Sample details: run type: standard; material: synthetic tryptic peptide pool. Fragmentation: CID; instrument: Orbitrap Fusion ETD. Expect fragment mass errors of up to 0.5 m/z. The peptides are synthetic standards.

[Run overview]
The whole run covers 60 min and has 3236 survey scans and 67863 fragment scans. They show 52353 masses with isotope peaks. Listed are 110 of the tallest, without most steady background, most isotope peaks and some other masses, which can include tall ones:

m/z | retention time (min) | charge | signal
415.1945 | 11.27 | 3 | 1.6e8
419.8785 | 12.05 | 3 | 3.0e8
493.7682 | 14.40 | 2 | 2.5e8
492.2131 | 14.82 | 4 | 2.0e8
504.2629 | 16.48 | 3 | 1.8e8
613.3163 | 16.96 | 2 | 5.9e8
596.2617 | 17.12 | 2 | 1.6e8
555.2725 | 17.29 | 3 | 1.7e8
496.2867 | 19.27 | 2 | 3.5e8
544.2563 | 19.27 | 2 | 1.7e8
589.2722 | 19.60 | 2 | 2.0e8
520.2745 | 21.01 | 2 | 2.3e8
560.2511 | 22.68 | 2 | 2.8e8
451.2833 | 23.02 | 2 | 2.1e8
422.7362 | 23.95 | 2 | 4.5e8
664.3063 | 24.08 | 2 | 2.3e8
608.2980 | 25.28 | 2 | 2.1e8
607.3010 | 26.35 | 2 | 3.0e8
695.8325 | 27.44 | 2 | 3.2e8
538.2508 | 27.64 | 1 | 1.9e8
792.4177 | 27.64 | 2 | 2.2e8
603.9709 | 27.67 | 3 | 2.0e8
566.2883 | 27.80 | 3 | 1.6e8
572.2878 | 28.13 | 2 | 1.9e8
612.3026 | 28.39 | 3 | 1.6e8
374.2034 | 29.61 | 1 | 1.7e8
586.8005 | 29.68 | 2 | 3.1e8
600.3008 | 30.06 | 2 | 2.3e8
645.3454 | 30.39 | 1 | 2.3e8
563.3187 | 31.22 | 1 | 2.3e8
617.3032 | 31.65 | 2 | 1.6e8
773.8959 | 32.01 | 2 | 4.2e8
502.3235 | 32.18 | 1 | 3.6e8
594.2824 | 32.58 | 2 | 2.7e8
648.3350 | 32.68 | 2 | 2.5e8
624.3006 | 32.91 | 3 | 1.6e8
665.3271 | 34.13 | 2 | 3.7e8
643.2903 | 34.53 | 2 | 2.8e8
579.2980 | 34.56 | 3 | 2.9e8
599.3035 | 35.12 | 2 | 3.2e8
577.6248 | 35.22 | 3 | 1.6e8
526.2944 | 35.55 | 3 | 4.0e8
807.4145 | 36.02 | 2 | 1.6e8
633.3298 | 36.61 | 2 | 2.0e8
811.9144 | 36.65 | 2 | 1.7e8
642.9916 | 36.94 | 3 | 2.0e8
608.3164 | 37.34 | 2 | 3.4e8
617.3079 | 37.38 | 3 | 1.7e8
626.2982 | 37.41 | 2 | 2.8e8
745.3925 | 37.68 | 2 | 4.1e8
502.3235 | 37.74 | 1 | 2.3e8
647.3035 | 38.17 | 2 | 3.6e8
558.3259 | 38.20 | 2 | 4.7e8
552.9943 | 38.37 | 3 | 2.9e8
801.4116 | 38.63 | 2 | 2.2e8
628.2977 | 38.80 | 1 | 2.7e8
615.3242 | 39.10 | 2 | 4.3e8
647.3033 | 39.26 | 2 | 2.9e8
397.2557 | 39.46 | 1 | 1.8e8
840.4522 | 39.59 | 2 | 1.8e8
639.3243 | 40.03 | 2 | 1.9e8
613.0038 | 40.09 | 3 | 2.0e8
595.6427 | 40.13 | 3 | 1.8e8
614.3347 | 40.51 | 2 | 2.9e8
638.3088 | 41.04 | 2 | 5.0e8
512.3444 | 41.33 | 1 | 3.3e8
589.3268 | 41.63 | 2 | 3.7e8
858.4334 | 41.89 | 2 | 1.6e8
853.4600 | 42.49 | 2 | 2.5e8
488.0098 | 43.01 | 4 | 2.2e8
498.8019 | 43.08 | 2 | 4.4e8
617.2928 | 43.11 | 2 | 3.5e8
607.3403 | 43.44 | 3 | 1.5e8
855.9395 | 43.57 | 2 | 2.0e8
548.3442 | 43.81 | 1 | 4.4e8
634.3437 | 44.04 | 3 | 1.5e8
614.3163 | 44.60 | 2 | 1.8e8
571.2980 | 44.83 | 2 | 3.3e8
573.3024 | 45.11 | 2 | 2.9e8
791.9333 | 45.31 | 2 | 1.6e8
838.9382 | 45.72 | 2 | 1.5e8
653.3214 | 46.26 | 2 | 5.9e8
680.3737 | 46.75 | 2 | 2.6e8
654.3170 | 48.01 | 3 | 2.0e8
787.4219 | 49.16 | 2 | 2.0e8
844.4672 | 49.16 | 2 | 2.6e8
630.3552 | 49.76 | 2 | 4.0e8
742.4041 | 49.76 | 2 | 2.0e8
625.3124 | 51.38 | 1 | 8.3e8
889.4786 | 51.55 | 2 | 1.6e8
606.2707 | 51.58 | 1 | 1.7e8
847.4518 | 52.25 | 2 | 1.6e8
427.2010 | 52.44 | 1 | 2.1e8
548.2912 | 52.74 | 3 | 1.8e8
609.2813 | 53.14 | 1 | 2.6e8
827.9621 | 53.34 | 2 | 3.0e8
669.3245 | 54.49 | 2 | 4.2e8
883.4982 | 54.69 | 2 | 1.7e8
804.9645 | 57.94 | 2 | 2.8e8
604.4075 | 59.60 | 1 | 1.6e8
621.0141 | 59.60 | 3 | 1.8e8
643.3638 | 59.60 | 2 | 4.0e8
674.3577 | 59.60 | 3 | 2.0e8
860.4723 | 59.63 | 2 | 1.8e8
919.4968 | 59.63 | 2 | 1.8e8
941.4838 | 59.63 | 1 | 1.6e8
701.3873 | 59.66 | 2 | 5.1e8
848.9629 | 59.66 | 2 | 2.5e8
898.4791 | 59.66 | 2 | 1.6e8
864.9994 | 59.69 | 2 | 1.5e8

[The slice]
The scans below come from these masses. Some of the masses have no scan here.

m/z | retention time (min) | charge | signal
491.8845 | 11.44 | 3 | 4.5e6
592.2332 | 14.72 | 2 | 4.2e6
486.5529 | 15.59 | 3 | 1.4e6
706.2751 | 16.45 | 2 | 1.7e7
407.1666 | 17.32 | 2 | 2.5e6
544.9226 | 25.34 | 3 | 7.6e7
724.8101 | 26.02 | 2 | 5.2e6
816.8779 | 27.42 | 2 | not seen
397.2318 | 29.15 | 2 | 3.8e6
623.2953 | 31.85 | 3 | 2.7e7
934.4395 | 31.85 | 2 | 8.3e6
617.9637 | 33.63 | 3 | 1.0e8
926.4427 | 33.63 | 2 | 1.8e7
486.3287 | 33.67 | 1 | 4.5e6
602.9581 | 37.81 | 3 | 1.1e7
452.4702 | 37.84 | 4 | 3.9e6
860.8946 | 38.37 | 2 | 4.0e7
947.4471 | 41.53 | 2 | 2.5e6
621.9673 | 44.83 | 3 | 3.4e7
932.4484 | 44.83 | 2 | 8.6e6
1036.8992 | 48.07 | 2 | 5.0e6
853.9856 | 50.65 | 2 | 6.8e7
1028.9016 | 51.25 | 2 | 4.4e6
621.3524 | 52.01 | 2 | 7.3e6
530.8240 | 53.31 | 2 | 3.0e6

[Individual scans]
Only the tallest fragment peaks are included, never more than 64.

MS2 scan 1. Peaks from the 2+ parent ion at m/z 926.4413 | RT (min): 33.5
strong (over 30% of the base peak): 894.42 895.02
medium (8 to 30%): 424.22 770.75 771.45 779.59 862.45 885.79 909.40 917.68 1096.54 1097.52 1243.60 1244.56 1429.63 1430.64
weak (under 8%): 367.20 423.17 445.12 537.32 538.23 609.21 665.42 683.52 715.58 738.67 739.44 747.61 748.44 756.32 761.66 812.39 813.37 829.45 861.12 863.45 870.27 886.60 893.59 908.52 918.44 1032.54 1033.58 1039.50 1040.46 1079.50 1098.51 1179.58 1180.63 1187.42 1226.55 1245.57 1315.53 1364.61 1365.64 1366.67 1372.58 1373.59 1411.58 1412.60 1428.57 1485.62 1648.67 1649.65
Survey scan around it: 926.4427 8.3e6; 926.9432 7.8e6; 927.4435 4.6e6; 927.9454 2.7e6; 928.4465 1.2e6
Peak labels: 1096.54 y10, 1243.60 y11, 1429.63 y13, 1244.56 y11+i, 1097.52 y10+i, 917.68 precursor-H2O(2+), 779.59 y14(2+), 424.22 y4, 1430.64 y13+i, 909.40 y8-NH3 or b8-NH3, 1428.57 b12, 537.32 y5, 1040.46 b9, 665.42 y6, 1649.65 b14+i, 1648.67 b14, 812.39 y7, 609.21 b5, 1039.50 y9, 367.20 y3, 756.32 b6, 1372.58 y12, 1485.62 b13, 1226.55 y11-NH3, 423.17 b3, 1315.53 b11, 1079.50 y10-NH3, 538.23 y5+i, 1373.59 y12+i, 1187.42 b10
Potential peptides:
#1 MYQGEFGLNM[Oxidation]KLGYGK [99%]

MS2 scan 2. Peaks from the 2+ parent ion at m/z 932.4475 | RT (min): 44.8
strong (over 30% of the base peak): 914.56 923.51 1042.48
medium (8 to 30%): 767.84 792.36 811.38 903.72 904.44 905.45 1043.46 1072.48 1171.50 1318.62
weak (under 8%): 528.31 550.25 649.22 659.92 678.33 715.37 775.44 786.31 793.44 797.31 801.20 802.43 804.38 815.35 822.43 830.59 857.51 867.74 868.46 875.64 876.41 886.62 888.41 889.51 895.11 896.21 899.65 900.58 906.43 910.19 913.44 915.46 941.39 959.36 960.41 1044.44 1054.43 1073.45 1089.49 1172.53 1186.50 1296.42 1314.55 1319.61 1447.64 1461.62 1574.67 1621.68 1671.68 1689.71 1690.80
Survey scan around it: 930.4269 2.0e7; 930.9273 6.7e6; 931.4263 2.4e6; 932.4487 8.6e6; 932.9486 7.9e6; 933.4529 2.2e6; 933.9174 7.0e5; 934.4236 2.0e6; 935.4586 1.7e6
Peak labels: 923.51 precursor-H2O(2+), 1042.48 y8, 792.36 y6, 905.45 y7, 1171.50 y9, 1318.62 y10, 811.38 y13(2+), 1072.48 b9, 767.84 y12(2+), 1043.46 y8+i, 1689.71 b14, 959.36 b8, 550.25 y4, 793.44 y6+i, 678.33 y5, 659.92 y10(2+), 1314.55 b11, 1054.43 b9-H2O, 1186.50 b10, 804.38 b7-H2O, 906.43 y7+i, 1671.68 b14-H2O, 941.39 b8-H2O, 1172.53 y9+i, 1461.62 b12, 1574.67 b13, 775.44 y6-NH3, 1690.80 b14+i, 1319.61 y10+i, 1073.45 b9+i, 888.41 y7-NH3, 1447.64 y11, 1621.68 y13, 822.43 b7
Potential peptides:
#1 ELSSEFEHLNQFLDR [99%]

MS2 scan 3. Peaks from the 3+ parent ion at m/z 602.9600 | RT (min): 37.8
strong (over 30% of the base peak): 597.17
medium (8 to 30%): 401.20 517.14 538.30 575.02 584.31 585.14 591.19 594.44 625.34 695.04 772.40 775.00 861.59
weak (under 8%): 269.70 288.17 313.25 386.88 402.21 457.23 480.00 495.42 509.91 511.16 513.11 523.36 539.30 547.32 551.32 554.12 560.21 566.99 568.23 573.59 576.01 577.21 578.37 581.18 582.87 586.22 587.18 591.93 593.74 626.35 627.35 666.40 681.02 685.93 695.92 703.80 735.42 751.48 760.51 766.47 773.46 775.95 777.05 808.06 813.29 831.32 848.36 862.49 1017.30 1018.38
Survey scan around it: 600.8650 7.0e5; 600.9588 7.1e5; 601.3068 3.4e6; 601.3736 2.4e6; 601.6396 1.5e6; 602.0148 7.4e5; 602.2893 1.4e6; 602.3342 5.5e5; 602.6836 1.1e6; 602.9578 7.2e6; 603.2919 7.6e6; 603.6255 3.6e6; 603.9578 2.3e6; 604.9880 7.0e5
Peak labels: 597.17 precursor-H2O(3+), 517.14 y13(3+), 775.00 y13(2+), 625.34 y5, 695.04 y12(2+) or b12-H2O(2+), 772.40 y6, 538.30 y4, 401.20 y3, 566.99 y9(2+), 626.35 y5+i, 773.46 y6+i, 539.30 y4+i, 523.36 y8(2+), 288.17 y2, 591.93 b10(2+), 760.51 b13(2+), 402.21 y3+i, 666.40 y11(2+)
Potential peptides:
#1 EEC[Carbamidomethyl]GKASSWFSHLIR [99%]

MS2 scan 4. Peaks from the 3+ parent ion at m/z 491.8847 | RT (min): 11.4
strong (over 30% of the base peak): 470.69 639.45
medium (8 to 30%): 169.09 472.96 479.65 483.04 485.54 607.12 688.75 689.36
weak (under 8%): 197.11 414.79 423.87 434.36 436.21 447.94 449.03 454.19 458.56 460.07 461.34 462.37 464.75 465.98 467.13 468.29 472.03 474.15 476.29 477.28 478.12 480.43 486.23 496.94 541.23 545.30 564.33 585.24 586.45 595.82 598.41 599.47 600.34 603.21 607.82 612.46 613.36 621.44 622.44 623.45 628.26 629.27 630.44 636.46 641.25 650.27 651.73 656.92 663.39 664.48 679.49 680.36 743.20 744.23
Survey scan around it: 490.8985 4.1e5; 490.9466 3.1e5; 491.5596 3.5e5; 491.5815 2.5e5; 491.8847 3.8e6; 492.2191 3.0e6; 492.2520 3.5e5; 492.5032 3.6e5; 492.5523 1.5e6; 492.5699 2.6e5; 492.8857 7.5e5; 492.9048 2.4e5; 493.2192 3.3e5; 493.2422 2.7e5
Peak labels: 639.45 y11(2+), 688.75 y12(2+), 169.09 a2, 743.20 y6, 197.11 b2, 628.26 y5, 423.87 b8(2+), 595.82 y10(2+), 664.48 b12(2+), 545.30 y9(2+), 541.23 y4, 744.23 y6+i, 629.27 y5+i
Potential peptides:
#1 PVSTSMKDSSC[Carbamidomethyl]M[Oxidation]K [99%]

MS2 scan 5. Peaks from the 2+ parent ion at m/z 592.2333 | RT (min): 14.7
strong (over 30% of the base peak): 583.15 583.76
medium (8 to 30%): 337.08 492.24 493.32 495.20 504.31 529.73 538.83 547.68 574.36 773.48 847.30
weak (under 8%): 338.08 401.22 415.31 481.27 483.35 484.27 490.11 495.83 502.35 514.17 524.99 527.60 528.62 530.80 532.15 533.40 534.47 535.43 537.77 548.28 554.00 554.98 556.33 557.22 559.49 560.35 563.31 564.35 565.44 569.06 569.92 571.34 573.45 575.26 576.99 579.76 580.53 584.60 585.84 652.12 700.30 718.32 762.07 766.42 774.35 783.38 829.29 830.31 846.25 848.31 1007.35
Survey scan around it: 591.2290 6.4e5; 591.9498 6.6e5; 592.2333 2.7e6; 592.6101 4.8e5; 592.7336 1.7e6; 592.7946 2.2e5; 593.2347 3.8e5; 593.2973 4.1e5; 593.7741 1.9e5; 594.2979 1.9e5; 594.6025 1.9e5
Peak labels: 583.15 precursor-H2O(2+), 504.31 b8(2+) or a5, 538.83 b9-H2O(2+), 547.68 b9(2+), 492.24 y8(2+), 847.30 b7, 337.08 y3, 829.29 b7-H2O, 532.15 b5, 718.32 b6, 846.25 y7, 652.12 y5, 514.17 b5-H2O, 1007.35 b8, 848.31 b7+i, 830.31 b7-H2O+i, 700.30 b6-H2O
Potential peptides:
#1 EAHGHWEC[Carbamidomethyl]SA [99%]

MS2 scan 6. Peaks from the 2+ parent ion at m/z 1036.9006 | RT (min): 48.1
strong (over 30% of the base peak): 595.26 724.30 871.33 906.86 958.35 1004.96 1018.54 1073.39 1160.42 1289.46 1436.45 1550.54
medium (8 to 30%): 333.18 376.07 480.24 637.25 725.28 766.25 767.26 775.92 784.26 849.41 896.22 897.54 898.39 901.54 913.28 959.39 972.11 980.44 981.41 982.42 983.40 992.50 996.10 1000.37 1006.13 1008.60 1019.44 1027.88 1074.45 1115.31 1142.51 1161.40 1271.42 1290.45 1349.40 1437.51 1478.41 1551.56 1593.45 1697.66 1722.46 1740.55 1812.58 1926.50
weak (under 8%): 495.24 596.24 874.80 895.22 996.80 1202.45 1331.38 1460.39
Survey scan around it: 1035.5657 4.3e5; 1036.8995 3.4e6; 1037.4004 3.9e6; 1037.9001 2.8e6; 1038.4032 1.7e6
Peak labels: 1160.42 y9, 1289.46 y10, 958.35 y7, 1073.39 y8, 1550.54 y12, 724.30 y5, 906.86 y14(2+), 1436.45 y11, 595.26 y4, 871.33 y6, 767.26 b6-NH3, 1115.31 b9, 1161.40 y9+i, 480.24 y3, 913.28 b7, 1290.45 y10+i, 1593.45 b13, 1478.41 b12, 1551.56 y12+i, 1027.88 precursor-H2O(2+), 896.22 b7-NH3, 1926.50 b15, 784.26 b6, 849.41 y13(2+), 1740.55 b14, 1437.51 y11+i, 775.92 y12(2+), 333.18 y2, 959.39 y7+i, 376.07 b3, 1349.40 b11, 1074.45 y8+i, 1000.37 b8, 1697.66 y13, 1271.42 y10-H2O, 1142.51 y9-H2O, 1812.58 y14, 725.28 y5+i, 1722.46 b14-H2O, 637.25 b5, 766.25 b6-H2O, 1202.45 b10, 895.22 b7-H2O, 1331.38 b11-H2O, 495.24 a4, 1460.39 b12-H2O, 596.24 y4+i
Potential peptides:
#1 MEDFNM[Oxidation]ESDSFEDFWK [99%]

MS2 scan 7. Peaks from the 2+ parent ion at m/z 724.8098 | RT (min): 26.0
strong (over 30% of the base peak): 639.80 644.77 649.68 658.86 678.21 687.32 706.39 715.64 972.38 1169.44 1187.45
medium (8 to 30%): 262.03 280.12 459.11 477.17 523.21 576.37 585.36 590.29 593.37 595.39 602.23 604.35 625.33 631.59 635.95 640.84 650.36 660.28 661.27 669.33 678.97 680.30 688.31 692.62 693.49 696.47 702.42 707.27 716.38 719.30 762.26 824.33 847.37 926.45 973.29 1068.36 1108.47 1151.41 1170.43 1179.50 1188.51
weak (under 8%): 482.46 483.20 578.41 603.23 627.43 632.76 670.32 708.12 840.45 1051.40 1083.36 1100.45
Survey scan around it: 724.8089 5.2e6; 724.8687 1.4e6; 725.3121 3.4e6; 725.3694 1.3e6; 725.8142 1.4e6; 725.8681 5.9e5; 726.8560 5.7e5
Peak labels: 972.38 y9, 658.86 b11(2+), 715.64 precursor-H2O(2+), 687.32 b6, 1169.44 b10, 1187.45 y11, 762.26 y7, 669.33 b6-H2O, 1068.36 b9, 477.17 b4, 973.29 y9+i, 585.36 b10(2+) or y11-H2O(2+), 262.03 b2, 824.33 b7, 459.11 b4-H2O, 625.33 y6, 280.12 y3, 1188.51 y11+i, 688.31 b6+i, 1151.41 b10-H2O, 1051.40 b9-NH3, 1083.36 y10-NH3, 1100.45 y10
Potential peptides:
#1 TC[Carbamidomethyl]SQPLHEDTFGG [99%]

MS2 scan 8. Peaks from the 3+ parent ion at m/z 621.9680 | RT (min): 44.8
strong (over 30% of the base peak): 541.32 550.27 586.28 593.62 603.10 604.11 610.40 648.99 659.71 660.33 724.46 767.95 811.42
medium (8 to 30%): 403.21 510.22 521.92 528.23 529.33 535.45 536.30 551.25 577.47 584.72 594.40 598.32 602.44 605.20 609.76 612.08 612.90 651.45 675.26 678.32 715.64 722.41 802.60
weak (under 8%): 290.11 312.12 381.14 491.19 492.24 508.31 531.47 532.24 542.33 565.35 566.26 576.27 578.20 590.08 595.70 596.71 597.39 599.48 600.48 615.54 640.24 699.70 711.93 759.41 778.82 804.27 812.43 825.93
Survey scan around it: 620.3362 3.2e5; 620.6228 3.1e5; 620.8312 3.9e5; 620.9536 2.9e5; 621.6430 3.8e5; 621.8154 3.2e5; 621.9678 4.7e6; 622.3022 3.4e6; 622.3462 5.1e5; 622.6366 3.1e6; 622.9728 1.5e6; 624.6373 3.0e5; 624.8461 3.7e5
The same neutral mass as scan 2, at another charge and at about the same time. The peaks in common include that scan's y4, y5, y10(2+), y12(2+) and y13(2+).
Peak labels: 811.42 y13(2+), 659.71 y10(2+), 593.62 b10(2+), 648.99 b11-H2O(2+), 550.27 y4, 541.32 y13(3+), 724.46 y11(2+), 767.95 y12(2+), 586.28 y9(2+), 722.41 b12-H2O(2+), 403.21 y3, 521.92 y8(2+), 584.72 b10-H2O(2+), 528.23 b5-H2O or b9-H2O(2+), 678.32 y5, 577.47 y9-H2O(2+), 551.25 y4+i, 675.26 b6-H2O, 290.11 y2, 312.12 b3-H2O
Potential peptides:
#1 ELSSEFEHLNQFLDR [99%]

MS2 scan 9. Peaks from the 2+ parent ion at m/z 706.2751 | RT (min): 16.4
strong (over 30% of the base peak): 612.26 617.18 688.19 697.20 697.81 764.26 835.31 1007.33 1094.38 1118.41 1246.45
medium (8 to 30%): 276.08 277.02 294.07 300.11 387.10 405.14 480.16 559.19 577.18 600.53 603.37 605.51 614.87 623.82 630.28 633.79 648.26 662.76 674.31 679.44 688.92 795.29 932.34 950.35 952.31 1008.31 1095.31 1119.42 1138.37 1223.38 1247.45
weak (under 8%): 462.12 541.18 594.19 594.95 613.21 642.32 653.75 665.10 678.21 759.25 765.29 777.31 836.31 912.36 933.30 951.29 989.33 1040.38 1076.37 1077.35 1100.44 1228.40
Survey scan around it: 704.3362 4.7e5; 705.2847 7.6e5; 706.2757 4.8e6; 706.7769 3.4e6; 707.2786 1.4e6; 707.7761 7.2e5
Peak labels: 697.20 precursor-H2O(2+), 1246.45 b12, 1118.41 b11, 1094.38 y10, 1007.33 y9, 612.26 y11(2+), 835.31 y7, 764.26 y6, 617.18 y5, 932.34 b9, 950.35 y8, 577.18 b6, 294.07 y2, 1223.38 y11, 1247.45 b12+i, 603.37 y11-H2O(2+), 300.11 b3-H2O, 1119.42 b11+i, 1095.31 y10+i, 795.29 b8, 623.82 b12(2+), 480.16 y4, 648.26 b7, 277.02 y2-NH3, 276.08 y2-H2O, 630.28 b7-H2O, 662.76 y12(2+), 1008.31 y9+i, 559.19 b6-H2O, 405.14 b4, 387.10 b4-H2O, 777.31 b8-H2O, 765.29 y6+i, 1228.40 b12-H2O, 1077.35 y10-NH3, 836.31 y7+i, 951.29 y8+i, 653.75 y12-H2O(2+), 1100.44 b11-H2O, 1076.37 y10-H2O
Potential peptides:
#1 STESGDAFHGEQM[Oxidation] [99%]

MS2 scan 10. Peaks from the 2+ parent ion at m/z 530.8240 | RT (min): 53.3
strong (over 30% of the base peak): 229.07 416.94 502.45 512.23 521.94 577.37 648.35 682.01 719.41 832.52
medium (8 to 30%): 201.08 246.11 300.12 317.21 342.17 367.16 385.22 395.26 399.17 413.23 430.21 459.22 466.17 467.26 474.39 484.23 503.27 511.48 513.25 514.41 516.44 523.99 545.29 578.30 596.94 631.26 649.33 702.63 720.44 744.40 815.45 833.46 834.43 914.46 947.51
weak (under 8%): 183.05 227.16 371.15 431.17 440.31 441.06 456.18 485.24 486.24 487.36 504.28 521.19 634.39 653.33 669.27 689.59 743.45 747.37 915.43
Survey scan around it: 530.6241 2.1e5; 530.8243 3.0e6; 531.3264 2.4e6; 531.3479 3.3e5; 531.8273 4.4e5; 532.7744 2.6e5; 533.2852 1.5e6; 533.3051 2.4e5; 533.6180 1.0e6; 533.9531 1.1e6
Peak labels: 648.35 y6, 832.52 y8, 719.41 y7, 521.94 precursor-H2O(2+), 577.37 y5, 416.94 y8(2+), 229.07 b2, 413.23 b4, 395.26 b4-H2O, 484.23 b5, 342.17 b3, 649.33 y6+i, 833.46 y8+i, 914.46 b9, 201.08 a2, 720.44 y7+i, 815.45 b8, 317.21 y3, 300.12 y3-NH3, 744.40 b7, 430.21 y4, 631.26 b6, 246.11 y2, 474.39 y9(2+), 385.22 a4, 578.30 y5+i, 947.51 y9, 466.17 b5-H2O, 485.24 b5+i, 456.18 a5, 915.43 b9+i
Potential peptides:
#1 LDLAAFLAVK [99%]

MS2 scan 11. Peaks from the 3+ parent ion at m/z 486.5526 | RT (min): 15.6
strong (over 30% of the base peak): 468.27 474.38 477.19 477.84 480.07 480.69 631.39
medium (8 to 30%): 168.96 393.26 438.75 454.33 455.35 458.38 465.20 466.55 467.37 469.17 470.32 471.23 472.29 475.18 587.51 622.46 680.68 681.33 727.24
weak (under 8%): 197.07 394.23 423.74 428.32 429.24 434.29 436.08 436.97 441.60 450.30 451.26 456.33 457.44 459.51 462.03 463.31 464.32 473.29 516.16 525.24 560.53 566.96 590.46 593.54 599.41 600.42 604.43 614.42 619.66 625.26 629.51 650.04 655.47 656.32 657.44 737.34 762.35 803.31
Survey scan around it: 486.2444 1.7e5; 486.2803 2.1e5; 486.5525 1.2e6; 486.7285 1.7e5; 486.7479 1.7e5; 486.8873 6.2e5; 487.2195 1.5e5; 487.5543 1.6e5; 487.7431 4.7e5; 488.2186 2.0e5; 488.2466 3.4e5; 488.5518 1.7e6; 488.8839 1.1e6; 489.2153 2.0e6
Compared with scan 4, the neutral mass is about 16.00 Da lighter. The peaks in common include scan 4's b2 and b8(2+). Shifted by that mass, divided by the ion's charge: that scan's b12(2+) to 656.32, y4 to 525.24, y6 to 727.24, y11(2+) to 631.39, y12(2+) to 680.68.
Peak labels: 631.39 y11(2+), 480.69 precursor-H2O(3+), 467.37 b9(2+), 458.38 b9-H2O(2+), 472.29 b5, 454.33 b5-H2O or y12(3+), 680.68 y12(2+), 727.24 y6, 622.46 y11-H2O(2+), 473.29 b5+i, 428.32 y7(2+), 656.32 b12(2+), 197.07 b2, 423.74 b8(2+), 525.24 y4
Potential peptides:
#1 PVSTSMKDSSC[Carbamidomethyl]MK [99%]

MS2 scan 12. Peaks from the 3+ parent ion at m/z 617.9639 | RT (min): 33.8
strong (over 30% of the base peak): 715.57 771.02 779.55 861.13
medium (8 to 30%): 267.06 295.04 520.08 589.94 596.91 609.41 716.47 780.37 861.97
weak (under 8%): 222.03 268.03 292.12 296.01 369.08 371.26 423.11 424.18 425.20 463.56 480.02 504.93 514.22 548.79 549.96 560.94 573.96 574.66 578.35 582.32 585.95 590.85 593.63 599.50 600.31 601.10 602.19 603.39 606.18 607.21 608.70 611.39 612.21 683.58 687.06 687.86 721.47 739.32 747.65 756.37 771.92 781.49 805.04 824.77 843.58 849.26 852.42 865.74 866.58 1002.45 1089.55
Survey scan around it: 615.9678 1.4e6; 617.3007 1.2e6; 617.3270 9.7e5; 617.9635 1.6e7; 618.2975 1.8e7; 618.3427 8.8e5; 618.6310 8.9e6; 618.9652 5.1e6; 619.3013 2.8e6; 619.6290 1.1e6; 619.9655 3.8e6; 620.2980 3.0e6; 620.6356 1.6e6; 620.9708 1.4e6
The same neutral mass as scan 1, at another charge and at about the same time. Recurring here: that scan's b3, b5 and y14(2+).
Peak labels: 779.55 y14(2+), 715.57 y13(2+), 861.13 y15(2+), 267.06 a2, 609.41 b5, 295.04 b2, 548.79 y10(2+), 423.11 b3, 687.06 y12(2+), 824.77 b14(2+)
Potential peptides:
#1 MYQGEFGLNM[Oxidation]KLGYGK [99%]

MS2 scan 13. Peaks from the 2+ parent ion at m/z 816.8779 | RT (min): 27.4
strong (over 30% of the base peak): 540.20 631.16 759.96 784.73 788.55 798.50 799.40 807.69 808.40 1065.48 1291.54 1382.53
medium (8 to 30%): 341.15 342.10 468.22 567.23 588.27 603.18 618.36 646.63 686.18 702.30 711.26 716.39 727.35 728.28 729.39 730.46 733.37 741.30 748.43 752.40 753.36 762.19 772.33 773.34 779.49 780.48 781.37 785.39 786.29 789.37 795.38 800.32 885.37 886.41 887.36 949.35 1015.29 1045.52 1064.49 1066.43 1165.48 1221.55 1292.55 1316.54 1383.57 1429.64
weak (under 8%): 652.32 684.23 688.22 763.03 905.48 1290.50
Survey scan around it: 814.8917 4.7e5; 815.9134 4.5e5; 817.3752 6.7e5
Peak labels: 807.69 precursor-H2O(2+), 785.39 b7, 1064.49 y10, 1015.29 b9, 949.35 y9, 716.39 y7-NH3, 468.22 b4, 618.36 y6, 733.37 y7, 1165.48 y11, 1429.64 b13, 786.29 b7+i, 1316.54 b12, 684.23 b6
Potential peptides:
#1 LGHC[Carbamidomethyl]TDTDDTSLLGK [98%]

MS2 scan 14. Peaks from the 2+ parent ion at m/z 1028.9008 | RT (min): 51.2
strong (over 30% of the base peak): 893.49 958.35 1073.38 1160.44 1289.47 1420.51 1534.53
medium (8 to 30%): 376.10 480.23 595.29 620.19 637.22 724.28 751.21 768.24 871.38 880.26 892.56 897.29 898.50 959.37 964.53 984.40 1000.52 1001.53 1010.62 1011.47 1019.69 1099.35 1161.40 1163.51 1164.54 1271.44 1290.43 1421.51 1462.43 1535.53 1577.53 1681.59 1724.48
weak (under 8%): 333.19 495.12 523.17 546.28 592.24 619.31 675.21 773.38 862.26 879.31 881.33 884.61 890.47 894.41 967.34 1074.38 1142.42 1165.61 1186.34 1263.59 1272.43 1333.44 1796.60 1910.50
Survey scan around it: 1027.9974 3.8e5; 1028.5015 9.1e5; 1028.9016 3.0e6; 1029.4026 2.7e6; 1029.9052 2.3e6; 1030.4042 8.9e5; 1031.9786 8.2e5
Relative to scan 6, the neutral mass is about 16.00 Da lighter. Shared peaks include that scan's y3, y4, y5, y6, y7, y8, y9 and y10. Shifted by that mass: that scan's b6 to 768.24, b7 to 897.29, b8 to 984.40, b9 to 1099.35, b10 to 1186.34.
Peak labels: 1160.44 y9, 1289.47 y10, 1420.51 y11, 958.35 y7, 1534.53 y12, 1073.38 y8, 1161.40 y9+i, 1290.43 y10+i, 871.38 y6, 724.28 y5, 880.26 b7-NH3, 768.24 b6, 897.29 b7, 595.29 y4, 620.19 b5-NH3, 1271.44 y10-H2O, 1421.51 y11+i, 751.21 b6-NH3, 984.40 b8, 1099.35 b9, 1535.53 y12+i, 480.23 y3, 1577.53 b13, 959.37 y7+i, 637.22 b5, 1681.59 y13, 1724.48 b14, 1019.69 precursor-H2O(2+), 1462.43 b12, 376.10 b3, 1074.38 y8+i, 1910.50 b15, 1796.60 y14, 1142.42 y9-H2O, 333.19 y2, 881.33 b7-NH3+i, 879.31 b7-H2O, 619.31 b5-H2O, 495.12 a4, 1186.34 b10, 967.34 b8-NH3, 523.17 b4, 1333.44 b11
Potential peptides:
#1 MEDFNMESDSFEDFWK [99%]

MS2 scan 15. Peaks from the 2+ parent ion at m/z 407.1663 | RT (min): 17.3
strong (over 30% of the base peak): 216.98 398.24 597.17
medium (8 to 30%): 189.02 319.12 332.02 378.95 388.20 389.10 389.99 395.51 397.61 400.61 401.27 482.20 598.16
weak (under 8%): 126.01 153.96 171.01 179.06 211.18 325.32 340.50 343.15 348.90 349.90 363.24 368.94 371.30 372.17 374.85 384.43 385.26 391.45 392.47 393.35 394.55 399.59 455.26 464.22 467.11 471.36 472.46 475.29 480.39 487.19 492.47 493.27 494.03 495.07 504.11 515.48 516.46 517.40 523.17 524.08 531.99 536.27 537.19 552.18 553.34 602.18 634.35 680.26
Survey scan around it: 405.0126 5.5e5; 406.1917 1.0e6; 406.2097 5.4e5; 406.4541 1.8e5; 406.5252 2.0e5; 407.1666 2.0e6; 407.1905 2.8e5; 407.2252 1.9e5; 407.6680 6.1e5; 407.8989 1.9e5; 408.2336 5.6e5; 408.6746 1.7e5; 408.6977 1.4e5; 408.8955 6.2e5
Peak labels: 597.17 y5, 398.24 precursor-H2O(2+), 216.98 b2, 189.02 a2, 482.20 y4, 598.16 y5+i, 332.02 b3, 319.12 y3, 680.26 b6, 495.07 b4, 464.22 y4-H2O, 552.18 b5
Potential peptides:
#1 SEDYGKD [99%]

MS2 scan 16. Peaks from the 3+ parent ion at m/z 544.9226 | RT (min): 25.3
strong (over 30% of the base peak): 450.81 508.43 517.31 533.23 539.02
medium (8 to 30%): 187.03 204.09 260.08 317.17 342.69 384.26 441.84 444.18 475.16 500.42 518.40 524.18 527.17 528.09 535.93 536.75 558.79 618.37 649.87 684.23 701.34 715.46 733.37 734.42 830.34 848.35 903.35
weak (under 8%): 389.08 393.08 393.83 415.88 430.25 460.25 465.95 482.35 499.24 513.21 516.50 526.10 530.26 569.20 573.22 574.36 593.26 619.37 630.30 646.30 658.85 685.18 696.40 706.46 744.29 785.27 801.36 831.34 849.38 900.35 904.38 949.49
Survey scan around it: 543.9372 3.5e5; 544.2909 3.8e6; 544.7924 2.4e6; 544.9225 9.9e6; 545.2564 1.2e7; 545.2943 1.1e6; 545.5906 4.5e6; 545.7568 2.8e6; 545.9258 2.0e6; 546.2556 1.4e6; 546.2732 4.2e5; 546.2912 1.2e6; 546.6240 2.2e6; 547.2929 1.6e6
The same neutral mass as scan 13, in a different charge state, but 2 min earlier. The peaks in common include that scan's b6, b7, y6, y7 and y9.
Peak labels: 539.02 precursor-H2O(3+), 533.23 y10(2+), 450.81 b8(2+), 508.43 b9(2+), 517.31 y5, 733.37 y7, 618.37 y6, 649.87 b12-H2O(2+), 848.35 y8, 384.26 b7-H2O(2+), 558.79 b10(2+), 684.23 b6, 715.46 b13(2+), 734.42 y7+i, 441.84 b8-H2O(2+), 518.40 y5+i, 342.69 b6(2+), 187.03 y2-NH3, 475.16 y9(2+), 204.09 y2, 317.17 y3, 658.85 b12(2+), 393.08 b7(2+), 430.25 y4, 619.37 y6+i, 785.27 b7, 849.38 y8+i, 900.35 b8, 949.49 y9, 685.18 b6+i, 569.20 b5
Potential peptides:
#1 LGHC[Carbamidomethyl]TDTDDTSLLGK [99%]

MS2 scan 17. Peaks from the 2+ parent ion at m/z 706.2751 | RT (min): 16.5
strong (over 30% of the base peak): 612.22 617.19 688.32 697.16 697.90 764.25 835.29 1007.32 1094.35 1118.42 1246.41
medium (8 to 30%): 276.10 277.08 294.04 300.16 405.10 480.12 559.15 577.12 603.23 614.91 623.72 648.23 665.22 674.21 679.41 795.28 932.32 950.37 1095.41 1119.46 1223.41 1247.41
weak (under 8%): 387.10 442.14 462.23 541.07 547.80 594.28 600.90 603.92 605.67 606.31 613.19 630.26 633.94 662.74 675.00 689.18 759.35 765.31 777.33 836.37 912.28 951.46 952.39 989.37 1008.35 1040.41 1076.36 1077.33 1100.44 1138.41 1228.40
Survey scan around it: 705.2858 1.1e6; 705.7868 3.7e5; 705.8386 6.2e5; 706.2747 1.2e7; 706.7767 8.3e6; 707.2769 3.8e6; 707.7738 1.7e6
The same precursor as scan 9 and at about the same time. Shared peaks include scan 9's y6, y7, y8, y9, y10, y11, y11(2+) and y12(2+).
Peak labels: 697.16 precursor-H2O(2+), 1118.42 b11, 1246.41 b12, 1094.35 y10, 612.22 y11(2+), 1007.32 y9, 835.29 y7, 764.25 y6, 617.19 y5, 950.37 y8, 932.32 b9, 294.04 y2, 1223.41 y11, 577.12 b6, 603.23 y11-H2O(2+), 300.16 b3-H2O, 1247.41 b12+i, 277.08 y2-NH3, 1119.46 b11+i, 795.28 b8, 480.12 y4, 648.23 b7, 1095.41 y10+i, 623.72 b12(2+), 276.10 y2-H2O, 559.15 b6-H2O, 405.10 b4, 630.26 b7-H2O, 387.10 b4-H2O, 777.33 b8-H2O, 1008.35 y9+i, 1100.44 b11-H2O, 662.74 y12(2+), 1228.40 b12-H2O, 836.37 y7+i, 547.80 y10(2+), 1076.36 y10-H2O, 765.31 y6+i, 951.46 y8+i, 462.23 b5
Potential peptides:
#1 STESGDAFHGEQM[Oxidation] [99%]

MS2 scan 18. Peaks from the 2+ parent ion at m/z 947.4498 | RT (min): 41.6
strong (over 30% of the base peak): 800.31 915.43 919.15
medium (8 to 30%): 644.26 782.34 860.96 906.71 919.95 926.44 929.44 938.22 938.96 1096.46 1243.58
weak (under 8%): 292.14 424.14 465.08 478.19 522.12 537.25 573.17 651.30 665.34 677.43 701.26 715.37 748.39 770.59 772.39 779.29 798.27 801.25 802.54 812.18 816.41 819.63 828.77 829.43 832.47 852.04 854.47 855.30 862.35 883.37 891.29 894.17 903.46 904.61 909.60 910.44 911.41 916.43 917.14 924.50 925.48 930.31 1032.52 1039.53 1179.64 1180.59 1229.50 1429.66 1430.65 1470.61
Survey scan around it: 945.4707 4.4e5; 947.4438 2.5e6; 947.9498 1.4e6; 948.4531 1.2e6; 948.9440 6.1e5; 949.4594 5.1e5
Relative to scan 12, the neutral mass is about 42.02 Da heavier. Shared peaks include that scan's y13(2+), y14(2+) and y15(2+). Shifted by that mass: that scan's b3 to 465.08, b5 to 651.30.
Peak labels: 938.22 precursor-H2O(2+), 860.96 y15(2+), 1243.58 y11, 1096.46 y10, 926.44 y8, 1429.66 y13, 1470.61 b12, 651.30 b5, 424.14 y4, 522.12 b4, 537.25 y5, 665.34 y6, 798.27 b6, 1039.53 y9, 715.37 y13(2+), 855.30 b7, 465.08 b3, 779.29 y14(2+), 1430.65 y13+i, 1229.50 b10
Potential peptides:
#1 [Acetyl]-MYQGEFGLNM[Oxidation]KLGYGK [99%]

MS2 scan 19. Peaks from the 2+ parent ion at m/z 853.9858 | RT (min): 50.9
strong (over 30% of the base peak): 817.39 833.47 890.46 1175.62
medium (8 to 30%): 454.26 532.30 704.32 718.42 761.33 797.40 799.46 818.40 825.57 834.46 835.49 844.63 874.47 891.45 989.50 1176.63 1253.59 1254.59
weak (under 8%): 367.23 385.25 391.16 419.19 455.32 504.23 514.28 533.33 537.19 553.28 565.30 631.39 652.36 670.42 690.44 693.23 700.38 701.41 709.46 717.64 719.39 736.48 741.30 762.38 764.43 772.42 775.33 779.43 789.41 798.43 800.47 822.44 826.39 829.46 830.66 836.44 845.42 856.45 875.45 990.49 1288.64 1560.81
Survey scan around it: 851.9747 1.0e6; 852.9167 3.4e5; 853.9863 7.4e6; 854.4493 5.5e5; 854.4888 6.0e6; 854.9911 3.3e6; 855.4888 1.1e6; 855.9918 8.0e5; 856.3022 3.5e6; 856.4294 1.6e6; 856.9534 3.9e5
Peak labels: 890.46 y9, 833.47 y8, 817.39 b7, 1175.62 y11, 1253.59 b12, 989.50 y10, 891.45 y9+i, 874.47 b8, 454.26 y4, 718.42 b6 or y7-H2O, 834.46 y8+i, 1176.63 y11+i, 799.46 b7-H2O, 818.40 b7+i, 1254.59 b12+i, 532.30 b5, 1288.64 y12, 789.41 a7, 990.49 y10+i, 875.45 b8+i, 700.38 b6-H2O, 800.47 b7-H2O+i, 419.19 b4, 736.48 y7, 514.28 b5-H2O, 504.23 a5, 533.33 b5+i, 391.16 a4, 1560.81 b15, 690.44 a6, 455.32 y4+i, 856.45 b8-H2O, 565.30 y5-NH3
Potential peptides:
#1 FSALIWVGPPGQPPLK [99%]

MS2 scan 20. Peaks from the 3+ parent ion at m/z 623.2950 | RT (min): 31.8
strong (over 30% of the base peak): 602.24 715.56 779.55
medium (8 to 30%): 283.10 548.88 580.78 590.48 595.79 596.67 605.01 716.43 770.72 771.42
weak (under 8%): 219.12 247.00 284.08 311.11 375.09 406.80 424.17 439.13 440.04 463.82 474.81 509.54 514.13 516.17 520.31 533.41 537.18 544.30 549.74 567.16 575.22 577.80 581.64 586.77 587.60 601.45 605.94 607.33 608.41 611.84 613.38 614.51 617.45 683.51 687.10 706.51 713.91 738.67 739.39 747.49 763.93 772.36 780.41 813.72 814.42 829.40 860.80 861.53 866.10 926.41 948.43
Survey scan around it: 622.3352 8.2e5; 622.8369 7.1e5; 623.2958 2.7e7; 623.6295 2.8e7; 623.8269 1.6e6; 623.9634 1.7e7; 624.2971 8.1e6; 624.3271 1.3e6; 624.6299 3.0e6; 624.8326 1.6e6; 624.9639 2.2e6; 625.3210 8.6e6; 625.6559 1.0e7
Compared with scan 12, the neutral mass is about 15.99 Da heavier. Shared peaks include that scan's y10(2+), y12(2+), y13(2+) and y14(2+). Shifted by that mass: scan 12's b2 to 311.11, b3 to 439.13.
Peak labels: 602.24 b10(2+), 715.56 y13(2+), 779.55 y14(2+), 770.72 y14-H2O(2+) or y14-NH3(2+), 548.88 y10(2+), 283.10 a2, 439.13 b3, 311.11 b2, 463.82 y8(2+), 687.10 y12(2+), 537.18 y5, 617.45 precursor-H2O(3+), 424.17 y4, 440.04 b3+i
Potential peptides:
#1 M[Oxidation]YQGEFGLNM[Oxidation]KLGYGK [99%]

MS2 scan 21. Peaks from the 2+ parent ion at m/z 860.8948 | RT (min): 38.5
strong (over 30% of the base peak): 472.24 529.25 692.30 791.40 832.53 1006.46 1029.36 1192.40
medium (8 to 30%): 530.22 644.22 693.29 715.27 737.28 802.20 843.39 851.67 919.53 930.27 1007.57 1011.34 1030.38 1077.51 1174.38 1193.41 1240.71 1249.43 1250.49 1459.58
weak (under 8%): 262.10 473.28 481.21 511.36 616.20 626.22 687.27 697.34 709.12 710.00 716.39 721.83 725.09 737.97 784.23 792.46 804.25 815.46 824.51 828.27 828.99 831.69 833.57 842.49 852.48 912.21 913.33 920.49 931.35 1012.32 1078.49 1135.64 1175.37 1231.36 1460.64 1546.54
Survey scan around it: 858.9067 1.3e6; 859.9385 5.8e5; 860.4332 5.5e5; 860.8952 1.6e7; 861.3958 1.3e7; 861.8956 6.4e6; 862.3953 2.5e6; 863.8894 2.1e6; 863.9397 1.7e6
Peak labels: 529.25 y5, 692.30 y6, 1192.40 b10, 1029.36 b9, 1006.46 y9, 791.40 y7, 472.24 y4, 1249.43 b11, 1077.51 y10, 851.67 precursor-H2O(2+), 715.27 b6, 693.29 y6+i, 1193.41 b10+i, 930.27 b8, 1174.38 b10-H2O, 1030.38 b9+i, 530.22 y5+i, 1011.34 b9-H2O, 919.53 y8, 644.22 b5, 1459.58 b13, 1007.57 y9+i, 802.20 b7, 1250.49 b11+i, 1240.71 y11, 792.46 y7+i, 912.21 b8-H2O, 721.83 y13(2+), 1231.36 b11-H2O, 1546.54 b14, 1078.49 y10+i, 697.34 b6-H2O, 716.39 b6+i, 931.35 b8+i, 473.28 y4+i, 481.21 b4, 784.23 b7-H2O, 1460.64 b13+i, 616.20 a5, 920.49 y8+i, 511.36 y5-H2O, 626.22 b5-H2O, 687.27 a6, 262.10 y2
Potential peptides:
#1 DYSDYASQVYGPLSR [99%]

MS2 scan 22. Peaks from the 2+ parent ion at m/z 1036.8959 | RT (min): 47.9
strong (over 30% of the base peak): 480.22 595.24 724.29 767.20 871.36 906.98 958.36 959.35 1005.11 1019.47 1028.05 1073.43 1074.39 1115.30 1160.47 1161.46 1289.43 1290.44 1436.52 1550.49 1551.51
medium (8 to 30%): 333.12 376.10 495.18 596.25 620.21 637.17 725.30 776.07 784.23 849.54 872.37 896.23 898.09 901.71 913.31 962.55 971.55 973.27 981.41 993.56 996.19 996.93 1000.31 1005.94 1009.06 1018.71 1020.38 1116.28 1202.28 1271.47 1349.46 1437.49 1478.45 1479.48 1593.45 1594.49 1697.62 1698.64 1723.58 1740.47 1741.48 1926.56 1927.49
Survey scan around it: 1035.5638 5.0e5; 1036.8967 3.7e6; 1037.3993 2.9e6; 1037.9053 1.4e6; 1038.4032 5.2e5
The same precursor as scan 6 and at about the same time. Shared peaks include scan 6's y9, y10, y11, y12, y12(2+), y13, y13(2+) and y14(2+).
Peak labels: 1160.47 y9, 1289.43 y10, 958.36 y7, 1161.46 y9+i, 1550.49 y12, 906.98 y14(2+), 1290.44 y10+i, 724.29 y5, 1073.43 y8, 595.24 y4, 1551.51 y12+i, 1436.52 y11, 871.36 y6, 959.35 y7+i, 1028.05 precursor-H2O(2+), 480.22 y3, 1074.39 y8+i, 767.20 b6-NH3, 1115.30 b9, 849.54 y13(2+), 1437.49 y11+i, 1593.45 b13, 913.31 b7, 776.07 y12(2+), 725.30 y5+i, 896.23 b7-NH3, 1478.45 b12, 333.12 y2, 1000.31 b8, 784.23 b6, 1741.48 b14+i, 376.10 b3, 962.55 y15-H2O(2+), 1116.28 b9+i, 1271.47 y10-H2O, 1723.58 b14-NH3, 1740.47 b14, 1202.28 b10, 1697.62 y13, 620.21 b5-NH3, 596.25 y4+i, 1594.49 b13+i, 495.18 a4, 971.55 y15(2+), 1349.46 b11, 1698.64 y13+i, 1927.49 b15+i, 1479.48 b12+i, 637.17 b5, 1926.56 b15
Potential peptides:
#1 MEDFNM[Oxidation]ESDSFEDFWK [99%]

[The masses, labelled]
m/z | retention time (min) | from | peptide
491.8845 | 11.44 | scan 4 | PVSTSMKDSSC[Carbamidomethyl]M[Oxidation]K
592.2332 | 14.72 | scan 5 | EAHGHWEC[Carbamidomethyl]SA
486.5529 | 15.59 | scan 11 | PVSTSMKDSSC[Carbamidomethyl]MK
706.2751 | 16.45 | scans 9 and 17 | STESGDAFHGEQM[Oxidation]
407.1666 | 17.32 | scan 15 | SEDYGKD
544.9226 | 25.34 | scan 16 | LGHC[Carbamidomethyl]TDTDDTSLLGK
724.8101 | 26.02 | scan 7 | TC[Carbamidomethyl]SQPLHEDTFGG
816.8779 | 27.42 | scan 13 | LGHC[Carbamidomethyl]TDTDDTSLLGK
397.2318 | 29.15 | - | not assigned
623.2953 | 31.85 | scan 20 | M[Oxidation]YQGEFGLNM[Oxidation]KLGYGK
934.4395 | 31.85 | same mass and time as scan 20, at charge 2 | M[Oxidation]YQGEFGLNM[Oxidation]KLGYGK
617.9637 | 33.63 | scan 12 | MYQGEFGLNM[Oxidation]KLGYGK
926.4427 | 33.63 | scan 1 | MYQGEFGLNM[Oxidation]KLGYGK
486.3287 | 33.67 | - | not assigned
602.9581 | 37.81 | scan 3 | EEC[Carbamidomethyl]GKASSWFSHLIR
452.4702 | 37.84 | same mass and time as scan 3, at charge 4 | EEC[Carbamidomethyl]GKASSWFSHLIR
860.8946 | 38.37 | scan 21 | DYSDYASQVYGPLSR
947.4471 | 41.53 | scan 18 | [Acetyl]-MYQGEFGLNM[Oxidation]KLGYGK
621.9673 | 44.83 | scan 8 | ELSSEFEHLNQFLDR
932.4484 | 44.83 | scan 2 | ELSSEFEHLNQFLDR
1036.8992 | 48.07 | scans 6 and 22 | MEDFNM[Oxidation]ESDSFEDFWK
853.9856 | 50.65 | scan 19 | FSALIWVGPPGQPPLK
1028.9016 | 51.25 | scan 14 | MEDFNMESDSFEDFWK
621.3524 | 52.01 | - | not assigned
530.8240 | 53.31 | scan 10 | LDLAAFLAVK